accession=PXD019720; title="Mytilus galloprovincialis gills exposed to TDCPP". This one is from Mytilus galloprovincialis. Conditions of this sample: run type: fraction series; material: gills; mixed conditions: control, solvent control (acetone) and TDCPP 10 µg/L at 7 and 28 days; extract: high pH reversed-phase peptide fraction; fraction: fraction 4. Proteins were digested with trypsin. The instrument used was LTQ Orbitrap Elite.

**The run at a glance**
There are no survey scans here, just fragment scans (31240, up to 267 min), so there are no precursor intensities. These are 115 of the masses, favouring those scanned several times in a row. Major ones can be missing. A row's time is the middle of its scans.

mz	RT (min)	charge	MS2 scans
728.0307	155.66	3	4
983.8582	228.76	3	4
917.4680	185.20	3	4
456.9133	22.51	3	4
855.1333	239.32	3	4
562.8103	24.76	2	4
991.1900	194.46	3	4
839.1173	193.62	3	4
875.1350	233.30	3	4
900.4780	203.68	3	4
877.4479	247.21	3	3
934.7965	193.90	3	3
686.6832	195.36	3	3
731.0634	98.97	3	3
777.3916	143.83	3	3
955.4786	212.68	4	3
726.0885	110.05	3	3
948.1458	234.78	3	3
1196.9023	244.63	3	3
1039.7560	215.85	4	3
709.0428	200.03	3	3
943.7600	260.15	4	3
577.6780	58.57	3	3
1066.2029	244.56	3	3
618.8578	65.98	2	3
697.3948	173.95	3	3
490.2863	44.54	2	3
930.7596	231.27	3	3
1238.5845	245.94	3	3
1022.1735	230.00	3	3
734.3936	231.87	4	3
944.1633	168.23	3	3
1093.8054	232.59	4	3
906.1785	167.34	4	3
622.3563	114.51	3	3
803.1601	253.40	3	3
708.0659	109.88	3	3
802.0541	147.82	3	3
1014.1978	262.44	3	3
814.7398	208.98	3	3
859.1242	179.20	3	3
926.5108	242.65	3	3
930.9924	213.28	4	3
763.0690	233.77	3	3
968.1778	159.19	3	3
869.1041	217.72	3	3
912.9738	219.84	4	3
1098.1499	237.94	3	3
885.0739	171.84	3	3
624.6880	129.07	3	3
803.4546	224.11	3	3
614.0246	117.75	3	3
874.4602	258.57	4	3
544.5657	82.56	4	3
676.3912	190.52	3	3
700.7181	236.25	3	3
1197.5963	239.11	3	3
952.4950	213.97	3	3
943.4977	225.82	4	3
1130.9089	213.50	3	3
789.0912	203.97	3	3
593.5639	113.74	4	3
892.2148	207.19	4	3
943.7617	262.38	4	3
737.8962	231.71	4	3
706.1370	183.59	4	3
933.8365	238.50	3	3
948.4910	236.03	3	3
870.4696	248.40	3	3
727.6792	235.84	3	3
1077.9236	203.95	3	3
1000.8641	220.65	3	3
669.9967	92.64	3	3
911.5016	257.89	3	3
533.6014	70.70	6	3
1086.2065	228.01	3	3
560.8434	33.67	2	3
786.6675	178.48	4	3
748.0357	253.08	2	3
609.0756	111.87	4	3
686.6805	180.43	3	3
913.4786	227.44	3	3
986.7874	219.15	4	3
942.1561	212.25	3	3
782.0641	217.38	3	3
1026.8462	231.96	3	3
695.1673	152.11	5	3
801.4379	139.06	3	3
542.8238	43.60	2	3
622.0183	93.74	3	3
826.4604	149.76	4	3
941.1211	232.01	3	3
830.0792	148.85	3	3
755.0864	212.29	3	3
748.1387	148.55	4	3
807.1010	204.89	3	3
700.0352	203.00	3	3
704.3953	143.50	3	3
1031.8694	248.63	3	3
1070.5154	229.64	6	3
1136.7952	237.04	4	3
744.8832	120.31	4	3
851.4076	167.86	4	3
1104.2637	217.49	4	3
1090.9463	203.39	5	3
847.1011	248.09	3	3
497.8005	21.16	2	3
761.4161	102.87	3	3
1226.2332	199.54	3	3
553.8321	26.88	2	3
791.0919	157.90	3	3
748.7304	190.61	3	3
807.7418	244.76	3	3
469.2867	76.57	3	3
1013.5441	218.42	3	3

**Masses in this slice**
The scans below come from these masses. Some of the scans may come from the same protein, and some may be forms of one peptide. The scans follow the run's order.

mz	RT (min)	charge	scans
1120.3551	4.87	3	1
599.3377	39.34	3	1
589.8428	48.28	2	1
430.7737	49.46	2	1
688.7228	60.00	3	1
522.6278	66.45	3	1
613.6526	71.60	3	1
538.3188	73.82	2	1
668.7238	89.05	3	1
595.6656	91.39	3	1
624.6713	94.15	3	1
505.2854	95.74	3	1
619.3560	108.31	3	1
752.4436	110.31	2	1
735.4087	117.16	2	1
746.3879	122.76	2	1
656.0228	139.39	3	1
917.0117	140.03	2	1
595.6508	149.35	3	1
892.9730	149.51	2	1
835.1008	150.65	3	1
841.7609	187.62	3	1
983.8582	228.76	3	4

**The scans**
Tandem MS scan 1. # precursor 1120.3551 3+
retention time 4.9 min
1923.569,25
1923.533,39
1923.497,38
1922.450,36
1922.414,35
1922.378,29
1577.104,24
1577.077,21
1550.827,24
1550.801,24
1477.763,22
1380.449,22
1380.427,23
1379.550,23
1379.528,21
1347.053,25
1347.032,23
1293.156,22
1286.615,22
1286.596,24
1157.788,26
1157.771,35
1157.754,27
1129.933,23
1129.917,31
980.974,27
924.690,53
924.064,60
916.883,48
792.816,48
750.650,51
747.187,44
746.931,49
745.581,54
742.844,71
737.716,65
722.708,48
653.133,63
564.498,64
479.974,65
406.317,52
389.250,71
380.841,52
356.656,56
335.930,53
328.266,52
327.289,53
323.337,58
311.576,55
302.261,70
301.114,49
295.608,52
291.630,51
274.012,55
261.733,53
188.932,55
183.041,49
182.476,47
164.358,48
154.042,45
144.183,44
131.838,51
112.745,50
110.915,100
Candidate sequences: unidentified

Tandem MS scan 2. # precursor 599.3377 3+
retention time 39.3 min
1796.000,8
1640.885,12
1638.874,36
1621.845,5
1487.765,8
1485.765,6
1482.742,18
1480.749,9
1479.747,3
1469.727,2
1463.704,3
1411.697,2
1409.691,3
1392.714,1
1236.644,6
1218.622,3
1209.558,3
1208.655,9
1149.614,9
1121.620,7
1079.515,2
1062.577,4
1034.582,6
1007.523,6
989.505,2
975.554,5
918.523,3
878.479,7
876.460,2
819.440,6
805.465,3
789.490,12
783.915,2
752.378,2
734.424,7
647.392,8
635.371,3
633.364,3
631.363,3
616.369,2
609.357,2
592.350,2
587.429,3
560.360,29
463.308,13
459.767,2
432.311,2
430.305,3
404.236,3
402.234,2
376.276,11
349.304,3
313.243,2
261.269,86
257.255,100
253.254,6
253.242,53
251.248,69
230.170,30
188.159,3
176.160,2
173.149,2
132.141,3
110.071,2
Candidate sequences:
#1 (tmt)-K(tmt)SDEGSSSPSK(tmt)	0.99
Fragment matches: intact tag (230.17), y(3) (560.36), y(2) (463.31), b(3) (789.49), y(1) (376.28), b(7) (1149.61), a(8) (1208.66), precursor (1796.00), y(4) (647.39), y(7) (878.48), a(7) (1121.62), y(5) (734.42), y(8) (1007.52), b(8) (1236.64), a(6) (1034.58), b(5) (975.55), b(6) (1062.58), b(8)-18 (1218.62), b(1) (587.43), b(4) (918.52), y(8)-18 (989.51), b(4)^2 (459.77)

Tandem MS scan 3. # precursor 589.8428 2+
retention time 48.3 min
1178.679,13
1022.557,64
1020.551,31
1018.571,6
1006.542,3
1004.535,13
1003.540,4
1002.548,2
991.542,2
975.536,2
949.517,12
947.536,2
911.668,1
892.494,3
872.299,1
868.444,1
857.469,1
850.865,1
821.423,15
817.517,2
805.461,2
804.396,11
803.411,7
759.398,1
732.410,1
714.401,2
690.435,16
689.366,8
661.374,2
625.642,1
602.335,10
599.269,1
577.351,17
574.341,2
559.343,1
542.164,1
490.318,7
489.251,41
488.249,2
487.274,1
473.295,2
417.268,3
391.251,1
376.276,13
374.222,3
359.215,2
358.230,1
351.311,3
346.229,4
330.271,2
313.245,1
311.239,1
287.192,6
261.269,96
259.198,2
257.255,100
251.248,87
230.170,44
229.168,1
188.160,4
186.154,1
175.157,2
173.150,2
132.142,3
Candidate sequences:
#1 (tmt)-GSDISNK(tmt)	0.99
Fragment matches: intact tag (230.17), b(3) (489.25), y(3) (577.35), y(4) (690.44), precursor (1178.68), y(1) (376.28), b(4) (602.34), b(5) (689.37), y(2) (490.32), b(6) (803.41), b(1) (287.19), a(2) (346.23), b(2) (374.22), y(6) (892.49), y(5) (805.46), a(4) (574.34), a(1) (259.20), y(2)-17 (473.30), a(5) (661.37), y(3)-18 (559.34)

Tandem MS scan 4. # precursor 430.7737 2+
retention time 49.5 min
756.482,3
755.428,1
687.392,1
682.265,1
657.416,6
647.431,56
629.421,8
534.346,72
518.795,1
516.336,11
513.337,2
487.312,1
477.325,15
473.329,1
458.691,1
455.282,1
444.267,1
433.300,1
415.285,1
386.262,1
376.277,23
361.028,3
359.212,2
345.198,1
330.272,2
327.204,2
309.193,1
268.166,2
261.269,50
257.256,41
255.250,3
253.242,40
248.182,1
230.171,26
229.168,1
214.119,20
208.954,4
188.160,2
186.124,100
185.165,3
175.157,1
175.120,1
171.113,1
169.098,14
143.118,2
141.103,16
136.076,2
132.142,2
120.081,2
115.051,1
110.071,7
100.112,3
Candidate sequences:
#1 GGVLTGK(tmt)	0.95
Fragment matches: a(3) (186.12), y(3) (534.35), y(4) (647.43), intact tag (230.17), y(1) (376.28), b(3) (214.12), y(3)-18 (516.34), y(4)-18 (629.42), b(4) (327.20), b(2) (115.05), y(2)-18 (415.29), y(2) (433.30), b(4)-18 (309.19)

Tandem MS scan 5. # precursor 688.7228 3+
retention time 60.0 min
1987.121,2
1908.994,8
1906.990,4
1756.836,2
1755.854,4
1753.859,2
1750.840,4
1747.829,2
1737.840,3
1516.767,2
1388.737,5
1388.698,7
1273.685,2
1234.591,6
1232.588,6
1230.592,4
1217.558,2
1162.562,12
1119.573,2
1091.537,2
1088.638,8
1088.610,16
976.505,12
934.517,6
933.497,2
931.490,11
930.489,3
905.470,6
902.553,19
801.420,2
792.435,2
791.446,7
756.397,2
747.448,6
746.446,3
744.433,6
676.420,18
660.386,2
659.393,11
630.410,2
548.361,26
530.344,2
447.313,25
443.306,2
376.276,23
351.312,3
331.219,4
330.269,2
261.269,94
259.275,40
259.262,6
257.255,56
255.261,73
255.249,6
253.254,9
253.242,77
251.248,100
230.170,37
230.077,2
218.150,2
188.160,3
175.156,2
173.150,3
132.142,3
Candidate sequences:
#1 (tmt)-TK(tmt)VDADANDQTAK(tmt)	0.99
Fragment matches: intact tag (230.17), y(3) (548.36), y(2) (447.31), y(1) (376.28), y(4) (676.42), y(4)-17 (659.39), b(6) (1088.64), y(5) (791.45), b(9) (1388.74), b(1) (331.22)

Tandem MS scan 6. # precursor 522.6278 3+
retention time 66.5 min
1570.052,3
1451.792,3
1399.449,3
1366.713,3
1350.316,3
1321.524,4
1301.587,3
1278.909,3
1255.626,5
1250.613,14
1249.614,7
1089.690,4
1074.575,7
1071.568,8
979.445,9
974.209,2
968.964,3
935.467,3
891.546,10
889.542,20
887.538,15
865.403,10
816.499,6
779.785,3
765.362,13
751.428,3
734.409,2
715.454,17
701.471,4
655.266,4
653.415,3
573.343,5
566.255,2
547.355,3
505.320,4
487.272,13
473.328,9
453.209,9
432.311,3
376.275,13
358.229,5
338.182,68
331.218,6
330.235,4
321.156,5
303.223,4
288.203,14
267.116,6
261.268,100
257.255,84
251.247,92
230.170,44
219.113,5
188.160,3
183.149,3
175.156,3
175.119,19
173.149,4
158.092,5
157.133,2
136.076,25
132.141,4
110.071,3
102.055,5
Candidate sequences:
#1 (tmt)-K(tmt)NPISDDYR	0.99
Fragment matches: y(2) (338.18), intact tag (230.17), immonium Y (136.08), y(1) (175.12), y(7) (865.40), y(8) (979.45), y(3) (453.21), y(2)-17 (321.16), y(1)-17 (158.09), y(5) (655.27), b(2) (701.47)

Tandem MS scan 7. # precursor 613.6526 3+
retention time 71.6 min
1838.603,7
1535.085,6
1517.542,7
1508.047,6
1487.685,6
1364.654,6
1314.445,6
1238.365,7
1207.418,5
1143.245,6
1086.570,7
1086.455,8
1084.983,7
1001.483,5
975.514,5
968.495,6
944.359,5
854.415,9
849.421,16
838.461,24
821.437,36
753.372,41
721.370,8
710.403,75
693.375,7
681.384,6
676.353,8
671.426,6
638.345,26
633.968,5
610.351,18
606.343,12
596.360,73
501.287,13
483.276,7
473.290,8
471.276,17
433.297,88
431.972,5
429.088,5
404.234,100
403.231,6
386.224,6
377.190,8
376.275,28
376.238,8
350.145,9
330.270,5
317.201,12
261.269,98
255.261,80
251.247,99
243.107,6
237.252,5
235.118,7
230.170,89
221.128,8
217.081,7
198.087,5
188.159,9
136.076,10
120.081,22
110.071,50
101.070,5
Candidate sequences:
#1 (tmt)-SSPHDTFQNYGK(tmt)	0.99
Fragment matches: b(2) (404.23), intact tag (230.17), y(2) (433.30), y(4) (710.40), y(3) (596.36), immonium H (110.07), b(5) (753.37), y(5)-17 (821.44), y(1) (376.28), b(4) (638.35), y(5) (838.46), immonium F (120.08), a(4) (610.35), b(3) (501.29), b(1) (317.20), immonium Y (136.08), internal PHD (350.15), b(6) (854.42), b(5)^2 (377.19), a(3) (473.29), a(2) (376.24), y(4)-17 (693.38), y(7) (1086.57), b(3)-18 (483.28), internal DT (217.08), internal PH (235.12), y(6)-17 (968.50), b(2)-18 (386.22), internal QN (243.11), b(7) (1001.48), immonium Q (101.07)

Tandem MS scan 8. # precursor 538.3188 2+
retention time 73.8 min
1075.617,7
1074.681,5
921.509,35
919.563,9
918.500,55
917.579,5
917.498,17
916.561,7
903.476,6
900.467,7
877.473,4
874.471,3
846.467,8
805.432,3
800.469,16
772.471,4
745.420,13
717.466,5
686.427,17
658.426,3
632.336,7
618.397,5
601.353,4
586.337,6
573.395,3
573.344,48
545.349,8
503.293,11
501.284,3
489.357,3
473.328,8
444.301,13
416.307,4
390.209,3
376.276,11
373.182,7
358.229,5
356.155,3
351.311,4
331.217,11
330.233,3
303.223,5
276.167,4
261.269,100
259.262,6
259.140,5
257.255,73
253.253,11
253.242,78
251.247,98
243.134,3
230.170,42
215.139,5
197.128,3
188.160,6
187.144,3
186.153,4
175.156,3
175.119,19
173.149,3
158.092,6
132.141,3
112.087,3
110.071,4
Candidate sequences:
#1 (tmt)-TLEINTR	0.99
Fragment matches: b(3) (573.34), intact tag (230.17), y(1) (175.12), b(4) (686.43), b(5) (800.47), b(2) (444.30), y(6) (745.42), y(4) (503.29), b(1) (331.22), a(3) (545.35), y(3)-17 (373.18), y(5) (632.34), y(1)-17 (158.09), y(2)-17 (259.14), a(1) (303.22), a(5) (772.47), a(2) (416.31), y(2) (276.17), immonium R-17 (112.09), y(3) (390.21)

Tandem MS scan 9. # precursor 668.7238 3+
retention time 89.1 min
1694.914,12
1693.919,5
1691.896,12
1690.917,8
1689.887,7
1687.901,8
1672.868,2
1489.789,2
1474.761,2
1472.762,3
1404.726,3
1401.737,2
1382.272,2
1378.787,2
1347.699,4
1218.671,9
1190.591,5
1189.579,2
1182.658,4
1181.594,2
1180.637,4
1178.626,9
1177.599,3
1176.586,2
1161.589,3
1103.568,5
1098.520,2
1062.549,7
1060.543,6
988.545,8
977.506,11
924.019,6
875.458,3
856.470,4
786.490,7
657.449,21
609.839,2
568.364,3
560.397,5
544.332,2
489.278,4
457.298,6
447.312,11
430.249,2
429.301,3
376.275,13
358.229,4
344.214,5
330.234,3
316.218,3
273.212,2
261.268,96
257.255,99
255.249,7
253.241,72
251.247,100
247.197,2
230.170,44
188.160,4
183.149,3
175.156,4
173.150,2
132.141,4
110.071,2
Candidate sequences:
#1 (tmt)-NLSK(tmt)DSDEPLAK(tmt)	0.90
Fragment matches: intact tag (230.17), y(4) (657.45), y(1) (376.28), y(2) (447.31), b(7) (1218.67), y(7) (988.55), y(5) (786.49), b(2) (457.30), y(8) (1103.57), b(1) (344.21), y(3) (560.40), a(2) (429.30), a(1) (316.22), b(3) (544.33), b(7)^2 (609.84)

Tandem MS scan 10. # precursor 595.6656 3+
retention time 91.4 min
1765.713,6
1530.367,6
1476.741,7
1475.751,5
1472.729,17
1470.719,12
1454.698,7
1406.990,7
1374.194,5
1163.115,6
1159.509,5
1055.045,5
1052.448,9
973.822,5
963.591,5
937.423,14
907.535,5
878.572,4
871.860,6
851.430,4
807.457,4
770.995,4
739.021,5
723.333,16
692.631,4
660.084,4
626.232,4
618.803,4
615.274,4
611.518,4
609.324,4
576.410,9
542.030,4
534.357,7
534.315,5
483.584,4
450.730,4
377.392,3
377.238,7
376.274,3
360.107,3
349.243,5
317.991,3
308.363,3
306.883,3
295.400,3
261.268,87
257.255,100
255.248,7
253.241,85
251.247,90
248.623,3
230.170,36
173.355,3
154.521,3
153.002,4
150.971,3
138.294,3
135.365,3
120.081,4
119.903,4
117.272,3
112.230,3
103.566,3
Candidate sequences:
#1 (tmt)-FC(cam)ADVDDK(tmt)K(tmt)	0.90
Fragment matches: intact tag (230.17), b(4) (723.33), b(6) (937.42), b(7) (1052.45), b(1) (377.24), y(4) (963.59), a(1) (349.24), immonium F (120.08), y(1) (376.27)

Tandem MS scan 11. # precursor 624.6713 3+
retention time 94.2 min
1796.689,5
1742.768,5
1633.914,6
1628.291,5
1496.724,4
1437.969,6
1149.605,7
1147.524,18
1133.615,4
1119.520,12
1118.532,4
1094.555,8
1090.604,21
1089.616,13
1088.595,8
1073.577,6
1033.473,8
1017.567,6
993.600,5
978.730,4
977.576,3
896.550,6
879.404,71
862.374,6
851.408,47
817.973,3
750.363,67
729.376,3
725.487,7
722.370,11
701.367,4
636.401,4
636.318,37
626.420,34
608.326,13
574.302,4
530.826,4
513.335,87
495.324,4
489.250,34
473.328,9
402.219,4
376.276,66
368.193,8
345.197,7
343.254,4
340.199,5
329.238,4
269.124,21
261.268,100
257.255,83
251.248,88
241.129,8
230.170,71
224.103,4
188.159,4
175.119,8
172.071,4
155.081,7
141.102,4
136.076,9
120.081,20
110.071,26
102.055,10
Candidate sequences:
#1 (tmt)-DGSFNEPGNVIHK(tmt)	0.99
Fragment matches: y(2) (513.34), intact tag (230.17), b(6) (879.40), b(5) (750.36), y(1) (376.28), a(6) (851.41), b(4) (636.32), y(3) (626.42), b(3) (489.25), immonium H (110.07), internal PGN (269.12), immonium F (120.08), b(9) (1147.52), a(4) (608.33), a(9) (1119.52), a(5) (722.37), immonium E (102.06), b(8) (1033.47), internal PGNV (368.19), internal PG (155.08), b(1) (345.20), y(4) (725.49), b(6)-17 (862.37), y(6) (896.55), y(7) (993.60), b(12) (1496.72), b(2) (402.22), internal GN (172.07), y(2)-18 (495.32)

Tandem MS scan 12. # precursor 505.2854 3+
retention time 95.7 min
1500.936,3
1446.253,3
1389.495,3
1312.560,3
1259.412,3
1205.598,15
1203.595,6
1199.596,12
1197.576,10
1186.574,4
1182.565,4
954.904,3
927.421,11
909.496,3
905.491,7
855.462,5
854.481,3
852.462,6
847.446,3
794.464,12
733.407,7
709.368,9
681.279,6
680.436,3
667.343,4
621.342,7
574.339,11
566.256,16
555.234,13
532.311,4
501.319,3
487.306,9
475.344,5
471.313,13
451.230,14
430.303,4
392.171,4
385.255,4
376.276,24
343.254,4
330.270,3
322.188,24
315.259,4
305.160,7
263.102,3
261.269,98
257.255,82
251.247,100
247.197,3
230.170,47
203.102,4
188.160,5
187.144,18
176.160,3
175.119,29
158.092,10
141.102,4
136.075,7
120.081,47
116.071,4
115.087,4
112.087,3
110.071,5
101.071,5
Candidate sequences:
#1 (tmt)-K(tmt)FVDDEFR	0.99
Fragment matches: immonium F (120.08), intact tag (230.17), y(1) (175.12), y(2) (322.19), y(4) (566.26), y(3) (451.23), y(7) (927.42), y(1)-17 (158.09), y(2)-17 (305.16), y(5) (681.28), b(5)^2 (532.31), immonium R-17 (112.09)

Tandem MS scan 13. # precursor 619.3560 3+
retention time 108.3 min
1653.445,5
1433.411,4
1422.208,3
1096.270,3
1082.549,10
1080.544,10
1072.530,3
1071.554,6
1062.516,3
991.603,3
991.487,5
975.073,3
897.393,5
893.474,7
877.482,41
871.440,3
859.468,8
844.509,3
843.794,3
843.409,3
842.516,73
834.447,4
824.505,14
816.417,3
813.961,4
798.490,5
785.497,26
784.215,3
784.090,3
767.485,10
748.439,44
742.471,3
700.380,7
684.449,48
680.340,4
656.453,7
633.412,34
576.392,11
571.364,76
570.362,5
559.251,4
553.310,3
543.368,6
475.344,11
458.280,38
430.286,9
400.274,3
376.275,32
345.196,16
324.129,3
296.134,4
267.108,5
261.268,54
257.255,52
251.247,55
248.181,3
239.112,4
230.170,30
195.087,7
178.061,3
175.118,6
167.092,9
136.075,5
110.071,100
Candidate sequences:
#1 (tmt)-DLLLTGHEDGTVK(tmt)	0.99
Fragment matches: immonium H (110.07), b(3) (571.36), b(6) (842.52), b(4) (684.45), y(5) (748.44), y(6) (877.48), b(2) (458.28), y(4) (633.41), y(1) (376.28), intact tag (230.17), b(5) (785.50), b(1) (345.20), b(6)-18 (824.51), y(2) (475.34), y(3) (576.39), b(5)-18 (767.49), internal GH-28 (167.09), a(2) (430.29), y(6)-18 (859.47), internal GH (195.09), a(4) (656.45), a(3) (543.37), y(8) (1071.55), internal HE (267.11), internal HE-28 (239.11), internal TGH (296.13), internal GHE (324.13)

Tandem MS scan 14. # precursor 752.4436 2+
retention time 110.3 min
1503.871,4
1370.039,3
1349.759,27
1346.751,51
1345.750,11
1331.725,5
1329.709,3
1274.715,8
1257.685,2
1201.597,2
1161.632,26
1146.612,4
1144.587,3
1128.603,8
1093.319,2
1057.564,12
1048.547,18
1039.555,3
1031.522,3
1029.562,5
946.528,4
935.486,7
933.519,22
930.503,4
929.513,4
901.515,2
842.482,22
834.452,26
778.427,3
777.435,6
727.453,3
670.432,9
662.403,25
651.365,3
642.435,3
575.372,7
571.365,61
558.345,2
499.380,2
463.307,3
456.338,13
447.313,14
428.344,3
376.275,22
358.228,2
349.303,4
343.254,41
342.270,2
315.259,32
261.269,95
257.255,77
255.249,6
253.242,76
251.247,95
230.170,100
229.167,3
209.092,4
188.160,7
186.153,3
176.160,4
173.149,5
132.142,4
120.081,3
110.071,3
Candidate sequences:
#1 (tmt)-IIDVGDSQAK(tmt)	0.99
Fragment matches: intact tag (230.17), b(3) (571.37), b(1) (343.25), a(1) (315.26), y(9) (1161.63), y(6) (834.45), y(4) (662.40), b(6) (842.48), y(1) (376.28), y(7) (933.52), y(8) (1048.55), y(2) (447.31), b(2) (456.34), b(8) (1057.56), b(4) (670.43), b(9) (1128.60), y(3) (575.37), y(5) (777.44), precursor (1503.87), b(7) (929.51), a(2) (428.34), y(8)-17 (1031.52), a(4) (642.44), b(5) (727.45), b(8)-18 (1039.56), y(3)-17 (558.35), a(7) (901.52)

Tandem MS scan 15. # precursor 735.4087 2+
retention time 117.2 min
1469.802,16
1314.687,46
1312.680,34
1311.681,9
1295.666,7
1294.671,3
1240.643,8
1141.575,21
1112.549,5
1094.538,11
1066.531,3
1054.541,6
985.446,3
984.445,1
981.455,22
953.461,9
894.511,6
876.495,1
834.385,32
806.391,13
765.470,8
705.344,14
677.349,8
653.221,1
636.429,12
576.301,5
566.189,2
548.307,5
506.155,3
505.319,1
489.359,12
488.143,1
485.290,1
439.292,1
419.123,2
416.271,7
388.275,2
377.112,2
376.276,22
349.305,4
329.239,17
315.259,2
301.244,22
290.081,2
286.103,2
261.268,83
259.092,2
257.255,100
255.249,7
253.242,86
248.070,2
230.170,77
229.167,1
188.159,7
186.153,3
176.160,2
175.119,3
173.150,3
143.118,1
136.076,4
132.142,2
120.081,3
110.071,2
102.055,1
Candidate sequences:
#1 (tmt)-VSC(cam)EEFLK(tmt)	0.99
Fragment matches: intact tag (230.17), b(5) (834.39), y(1) (376.28), b(6) (981.46), a(1) (301.24), y(7) (1141.58), b(1) (329.24), precursor (1469.80), b(4) (705.34), a(5) (806.39), y(3) (636.43), y(2) (489.36), b(7) (1094.54), a(6) (953.46), y(4) (765.47), a(4) (677.35), b(2) (416.27), y(6) (1054.54), y(5) (894.51), b(3) (576.30), a(3) (548.31), internal SC(cam)EE (506.16), immonium F (120.08), internal C(cam)EE (419.12), internal SC(cam)E (377.11), internal C(cam)EEF (566.19), a(2) (388.28), immonium E (102.06), y(5)-18 (876.50)

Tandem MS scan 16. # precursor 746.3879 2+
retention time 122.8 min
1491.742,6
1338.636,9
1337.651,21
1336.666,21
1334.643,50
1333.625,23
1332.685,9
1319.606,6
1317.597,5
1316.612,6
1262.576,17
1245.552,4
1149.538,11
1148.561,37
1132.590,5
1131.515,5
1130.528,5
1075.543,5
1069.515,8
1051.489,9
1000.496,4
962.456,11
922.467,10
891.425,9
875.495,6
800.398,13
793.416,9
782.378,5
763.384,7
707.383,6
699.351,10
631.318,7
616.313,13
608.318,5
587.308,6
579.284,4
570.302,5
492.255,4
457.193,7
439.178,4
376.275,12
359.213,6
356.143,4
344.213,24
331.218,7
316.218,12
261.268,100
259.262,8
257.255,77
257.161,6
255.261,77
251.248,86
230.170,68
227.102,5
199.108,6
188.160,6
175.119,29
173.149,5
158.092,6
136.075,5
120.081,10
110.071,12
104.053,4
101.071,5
Candidate sequences:
#1 (tmt)-NPEETISSMVR	0.99
Fragment matches: intact tag (230.17), y(10) (1148.56), y(1) (175.12), b(1) (344.21), b(5) (800.40), a(1) (316.22), y(8) (922.47), b(4) (699.35), y(9) (1051.49), y(7) (793.42), b(8)-18 (1069.52), internal PEET (457.19), y(2)-17 (257.16), y(1)-17 (158.09), y(10)-17 (1131.52), y(10)-18 (1130.53), b(3) (570.30), b(5)-18 (782.38), immonium M (104.05), internal PEE (356.14), y(4) (492.26), b(7) (1000.50), y(5) (579.28)

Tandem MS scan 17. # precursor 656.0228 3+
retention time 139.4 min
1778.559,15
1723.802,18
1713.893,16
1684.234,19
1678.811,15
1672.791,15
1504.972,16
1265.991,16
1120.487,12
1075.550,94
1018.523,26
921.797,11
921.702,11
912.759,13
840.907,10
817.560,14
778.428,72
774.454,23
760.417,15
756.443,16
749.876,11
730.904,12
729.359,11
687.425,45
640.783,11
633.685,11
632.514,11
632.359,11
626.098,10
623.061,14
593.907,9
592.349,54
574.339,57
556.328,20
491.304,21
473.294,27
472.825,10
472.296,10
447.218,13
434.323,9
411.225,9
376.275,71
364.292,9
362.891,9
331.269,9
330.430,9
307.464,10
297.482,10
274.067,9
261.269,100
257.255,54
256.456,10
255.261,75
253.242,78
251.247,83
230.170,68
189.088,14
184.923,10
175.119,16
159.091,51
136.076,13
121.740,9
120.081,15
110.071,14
Candidate sequences:
#1 (tmt)-ATATLSEDGIWTDK(tmt)	0.99
Fragment matches: b(9) (1075.55), y(4) (778.43), y(1) (376.28), intact tag (230.17), b(4) (574.34), y(3) (592.35), immonium W (159.09), b(5) (687.43), b(3) (473.29), b(8) (1018.52), b(6) (774.45), y(2) (491.30), b(4)-18 (556.33), b(6)-18 (756.44), y(4)-18 (760.42)

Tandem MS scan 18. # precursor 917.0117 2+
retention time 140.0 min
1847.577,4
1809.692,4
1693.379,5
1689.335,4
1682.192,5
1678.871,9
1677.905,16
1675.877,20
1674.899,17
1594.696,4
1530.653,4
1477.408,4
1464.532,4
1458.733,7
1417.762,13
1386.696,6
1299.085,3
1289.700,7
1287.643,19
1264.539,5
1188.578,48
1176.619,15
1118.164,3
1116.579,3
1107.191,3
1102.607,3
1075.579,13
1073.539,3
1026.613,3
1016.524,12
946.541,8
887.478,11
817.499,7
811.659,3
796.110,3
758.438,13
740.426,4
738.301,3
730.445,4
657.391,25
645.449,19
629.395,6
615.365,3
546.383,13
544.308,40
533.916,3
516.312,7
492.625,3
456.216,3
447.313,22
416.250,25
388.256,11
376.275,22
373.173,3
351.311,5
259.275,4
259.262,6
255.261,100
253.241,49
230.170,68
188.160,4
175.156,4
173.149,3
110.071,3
Candidate sequences:
#1 (tmt)-WQLTEEGDVVAK(tmt)	0.75
Fragment matches: intact tag (230.17), b(8) (1188.58), b(2) (544.31), b(3) (657.39), b(1) (416.25), y(2) (447.31), y(1) (376.28), y(4) (645.45), b(9) (1287.64), y(9) (1176.62), y(3) (546.38), y(11) (1417.76), b(4) (758.44), y(8) (1075.58), b(6) (1016.52), b(5) (887.48), a(1) (388.26), y(7) (946.54), a(2) (516.31), y(6) (817.50), y(10) (1289.70), a(3) (629.40), b(10) (1386.70), a(4) (730.45), b(4)-18 (740.43), b(7) (1073.54)

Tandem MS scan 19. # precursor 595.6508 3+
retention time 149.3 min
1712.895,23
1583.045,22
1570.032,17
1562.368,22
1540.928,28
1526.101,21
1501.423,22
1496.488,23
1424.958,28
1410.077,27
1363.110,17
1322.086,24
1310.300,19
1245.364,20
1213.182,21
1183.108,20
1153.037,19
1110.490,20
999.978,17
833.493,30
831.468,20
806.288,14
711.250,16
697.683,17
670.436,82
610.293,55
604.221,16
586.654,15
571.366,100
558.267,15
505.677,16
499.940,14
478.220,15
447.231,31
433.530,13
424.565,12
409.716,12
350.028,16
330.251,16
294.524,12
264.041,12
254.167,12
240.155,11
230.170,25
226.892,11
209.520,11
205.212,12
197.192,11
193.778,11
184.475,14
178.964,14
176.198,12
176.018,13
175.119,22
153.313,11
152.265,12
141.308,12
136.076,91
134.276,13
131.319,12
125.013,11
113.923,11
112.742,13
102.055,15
Candidate sequences:
#1 (tmt)-IIDVYENVYSGQR	0.99
Fragment matches: b(3) (571.37), immonium Y (136.08), b(4) (670.44), y(5) (610.29), y(4) (447.23), b(5) (833.49), intact tag (230.17), y(1) (175.12), y(9)^2 (558.27), immonium E (102.06)

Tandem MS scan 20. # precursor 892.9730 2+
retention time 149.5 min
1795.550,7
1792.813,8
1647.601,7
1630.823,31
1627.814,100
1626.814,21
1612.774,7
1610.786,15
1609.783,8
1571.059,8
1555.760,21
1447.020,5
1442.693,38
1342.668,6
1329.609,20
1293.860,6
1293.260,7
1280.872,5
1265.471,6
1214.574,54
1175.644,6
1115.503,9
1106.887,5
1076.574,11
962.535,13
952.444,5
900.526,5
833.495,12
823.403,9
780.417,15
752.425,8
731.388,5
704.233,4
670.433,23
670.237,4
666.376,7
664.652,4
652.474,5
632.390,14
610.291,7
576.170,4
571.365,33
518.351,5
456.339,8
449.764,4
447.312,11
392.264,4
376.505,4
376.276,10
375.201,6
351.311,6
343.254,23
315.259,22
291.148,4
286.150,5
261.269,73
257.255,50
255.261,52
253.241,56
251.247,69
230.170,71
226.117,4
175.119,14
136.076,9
The same neutral mass as scan 19, at another charge and at about the same time. Recurring here: scan 19's b(3), b(4), b(5), y(1) and y(5).
Candidate sequences:
#1 (tmt)-IIDVYENVYSGQR	0.99
Fragment matches: intact tag (230.17), y(10) (1214.57), y(12) (1442.69), b(3) (571.37), b(1) (343.25), b(4) (670.43), a(1) (315.26), y(11) (1329.61), y(1) (175.12), b(6) (962.54), b(5) (833.50), b(7) (1076.57), immonium Y (136.08), y(7) (823.40), y(9) (1115.50), b(2) (456.34), y(5) (610.29), b(8) (1175.64), y(8) (952.44), y(2)-17 (286.15)

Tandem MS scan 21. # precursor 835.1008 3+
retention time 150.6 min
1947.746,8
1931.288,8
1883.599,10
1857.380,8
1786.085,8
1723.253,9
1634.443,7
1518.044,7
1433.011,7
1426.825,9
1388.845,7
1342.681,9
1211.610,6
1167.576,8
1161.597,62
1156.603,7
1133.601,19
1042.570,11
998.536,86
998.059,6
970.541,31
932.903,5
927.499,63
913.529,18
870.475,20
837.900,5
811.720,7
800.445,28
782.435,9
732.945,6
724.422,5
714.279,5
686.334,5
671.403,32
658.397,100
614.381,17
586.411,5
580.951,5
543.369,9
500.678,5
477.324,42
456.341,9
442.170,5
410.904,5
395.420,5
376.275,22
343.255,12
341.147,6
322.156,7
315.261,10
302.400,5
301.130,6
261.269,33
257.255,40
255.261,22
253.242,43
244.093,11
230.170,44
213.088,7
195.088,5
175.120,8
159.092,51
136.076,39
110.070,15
Candidate sequences:
#1 (tmt)-IISDPDGAYWNELEGHTK(tmt)	0.99
Fragment matches: b(4) (658.40), b(8) (998.54), b(7) (927.50), b(9) (1161.60), immonium W (159.09), intact tag (230.17), y(2) (477.32), immonium Y (136.08), y(4) (671.40), a(8) (970.54), y(5) (800.45), y(1) (376.28), b(6) (870.48), a(9) (1133.60), y(6) (913.53), y(3) (614.38), immonium H (110.07), b(1) (343.26), internal NE (244.09), y(7) (1042.57), a(1) (315.26), y(9) (1342.68), b(2) (456.34), y(5)-18 (782.44), b(3) (543.37), internal DP (213.09), internal WN (301.13), internal PDGA (341.15), internal GH (195.09)

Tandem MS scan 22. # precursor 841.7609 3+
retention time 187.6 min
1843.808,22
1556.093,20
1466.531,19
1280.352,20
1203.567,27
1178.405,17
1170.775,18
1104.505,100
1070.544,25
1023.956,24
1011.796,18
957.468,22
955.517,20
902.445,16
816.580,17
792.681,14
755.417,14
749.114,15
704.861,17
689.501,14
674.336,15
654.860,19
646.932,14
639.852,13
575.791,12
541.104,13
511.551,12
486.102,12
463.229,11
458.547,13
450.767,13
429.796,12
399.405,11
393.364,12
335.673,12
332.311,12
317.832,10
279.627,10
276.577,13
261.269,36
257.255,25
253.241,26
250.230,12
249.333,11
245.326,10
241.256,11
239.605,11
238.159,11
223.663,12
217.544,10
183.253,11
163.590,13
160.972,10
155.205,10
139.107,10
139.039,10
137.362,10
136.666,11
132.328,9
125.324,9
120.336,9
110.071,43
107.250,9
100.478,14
Candidate sequences:
#1 (tmt)-WEEVESDVLHLSDDTYK(tmt)	0.90
Fragment matches: b(7) (1104.51), immonium H (110.07), b(8) (1203.57), y(7) (1070.54), y(6) (957.47), b(5) (902.45), b(3) (674.34), y(4) (755.42)

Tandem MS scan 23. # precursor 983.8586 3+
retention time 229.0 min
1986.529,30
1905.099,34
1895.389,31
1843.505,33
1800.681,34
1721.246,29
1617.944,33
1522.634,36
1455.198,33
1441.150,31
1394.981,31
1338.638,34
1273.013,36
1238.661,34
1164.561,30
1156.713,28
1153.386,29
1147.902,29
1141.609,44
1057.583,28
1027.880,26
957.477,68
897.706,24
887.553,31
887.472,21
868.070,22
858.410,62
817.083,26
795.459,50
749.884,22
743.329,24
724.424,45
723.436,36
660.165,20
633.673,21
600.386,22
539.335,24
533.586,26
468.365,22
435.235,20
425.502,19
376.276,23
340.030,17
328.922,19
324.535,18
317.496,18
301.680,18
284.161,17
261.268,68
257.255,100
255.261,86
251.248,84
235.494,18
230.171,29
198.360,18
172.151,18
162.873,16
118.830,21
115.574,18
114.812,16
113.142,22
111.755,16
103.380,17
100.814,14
Candidate sequences:
#1 (tmt)-DQNVDGVLAAVDATIDSQIAGQYK(tmt)	0.90
Fragment matches: b(7) (957.48), b(6) (858.41), y(5) (795.46), y(4) (724.42), b(9) (1141.61), y(9) (1238.66), intact tag (230.17), y(2) (539.34), y(1) (376.28)

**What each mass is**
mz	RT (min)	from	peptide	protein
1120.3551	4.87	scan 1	no label	-
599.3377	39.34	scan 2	(tmt)-K(tmt)SDEGSSSPSK(tmt)	Lethal(2) giant larvae protein (A0A8B6C4P6)
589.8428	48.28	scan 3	(tmt)-GSDISNK(tmt)	High mobility group protein B1 (A0A8B6BX65)
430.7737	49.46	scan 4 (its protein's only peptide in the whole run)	GGVLTGK(tmt)	NADP-dependent oxidoreductase domain-containing protein (A0A8B6GMD2) (rests on one peptide)
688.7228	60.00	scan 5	(tmt)-TK(tmt)VDADANDQTAK(tmt)	Heat shock protein 90kDa beta (A0A8B6BR27)
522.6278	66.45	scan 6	(tmt)-K(tmt)NPISDDYR	non-specific serine/threonine protein kinase (A0A8B6HD03)
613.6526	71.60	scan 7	(tmt)-SSPHDTFQNYGK(tmt)	Heat shock protein 90kDa beta (A0A8B6BR27)
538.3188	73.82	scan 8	(tmt)-TLEINTR	Heat shock protein 90kDa beta (A0A8B6BR27)
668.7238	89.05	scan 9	(tmt)-NLSK(tmt)DSDEPLAK(tmt)	Heat shock protein 90kDa beta (A0A8B6BR27)
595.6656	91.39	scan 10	(tmt)-FC(cam)ADVDDK(tmt)K(tmt)	Sulfhydryl light chain (A0A8B6CHC6)
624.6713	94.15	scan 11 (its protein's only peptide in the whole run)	(tmt)-DGSFNEPGNVIHK(tmt)	CD109 antigen (A0A8B6BTN2) (rests on one peptide)
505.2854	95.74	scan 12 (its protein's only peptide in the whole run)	(tmt)-K(tmt)FVDDEFR	Uricase (A0A8B6BN82) (rests on one peptide)
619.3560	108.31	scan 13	(tmt)-DLLLTGHEDGTVK(tmt)	Lethal(2) giant larvae protein (A0A8B6C4P6)
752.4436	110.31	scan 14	(tmt)-IIDVGDSQAK(tmt)	Lethal(2) giant larvae protein (A0A8B6C4P6)
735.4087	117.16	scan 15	(tmt)-VSC(cam)EEFLK(tmt)	Sulfhydryl light chain (A0A8B6CHC6)
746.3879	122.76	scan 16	(tmt)-NPEETISSMVR	Lethal(2) giant larvae protein (A0A8B6C4P6)
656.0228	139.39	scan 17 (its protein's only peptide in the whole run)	(tmt)-ATATLSEDGIWTDK(tmt)	Cytosolic fatty-acid binding proteins domain-containing protein (A0A8B6GTM6) (rests on one peptide)
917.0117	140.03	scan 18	(tmt)-WQLTEEGDVVAK(tmt) (uncertain)	-
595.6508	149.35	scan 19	(tmt)-IIDVYENVYSGQR	non-specific serine/threonine protein kinase (A0A8B6HD03)
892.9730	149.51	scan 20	(tmt)-IIDVYENVYSGQR	non-specific serine/threonine protein kinase (A0A8B6HD03)
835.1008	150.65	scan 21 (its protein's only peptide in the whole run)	(tmt)-IISDPDGAYWNELEGHTK(tmt)	Plexin domain-containing protein (A0A8B6C084) (rests on one peptide)
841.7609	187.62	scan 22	(tmt)-WEEVESDVLHLSDDTYK(tmt)	Protein disulfide isomerase family A, member 5 (A0A8B6H751)
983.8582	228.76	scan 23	(tmt)-DQNVDGVLAAVDATIDSQIAGQYK(tmt)	Protein disulfide isomerase family A, member 5 (A0A8B6H751)

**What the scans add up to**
- Scans 2, 13, 14 and 16: 4 peptides of Lethal(2) giant larvae protein (MGAL_10B072131, A0A8B6C4P6). These scans cover residues 122-131, 154-166, 400-410 and 432-442 of its 789 residues.
- Scans 5, 7, 8 and 9: 4 peptides of Heat shock protein 90kDa beta (MGAL_10B072105, A0A8B6BR27). These scans cover residues 371-382, 402-413, 692-698 and 707-719 of its 1209 residues.
- Scans 6, 19 and 20: 2 peptides of non-specific serine/threonine protein kinase (MGAL_10B001081, A0A8B6HD03). These scans cover residues 15-23 and 79-91 of its 355 residues.
- Scans 10 and 15: 2 peptides of Sulfhydryl light chain (MGAL_10B069198, A0A8B6CHC6). These scans cover residues 36-44 and 127-134 of its 136 residues.
- Scans 22 and 23: 2 peptides of Protein disulfide isomerase family A, member 5 (MGAL_10B034982, A0A8B6H751). These scans cover residues 50-66 and 234-257 of its 422 residues.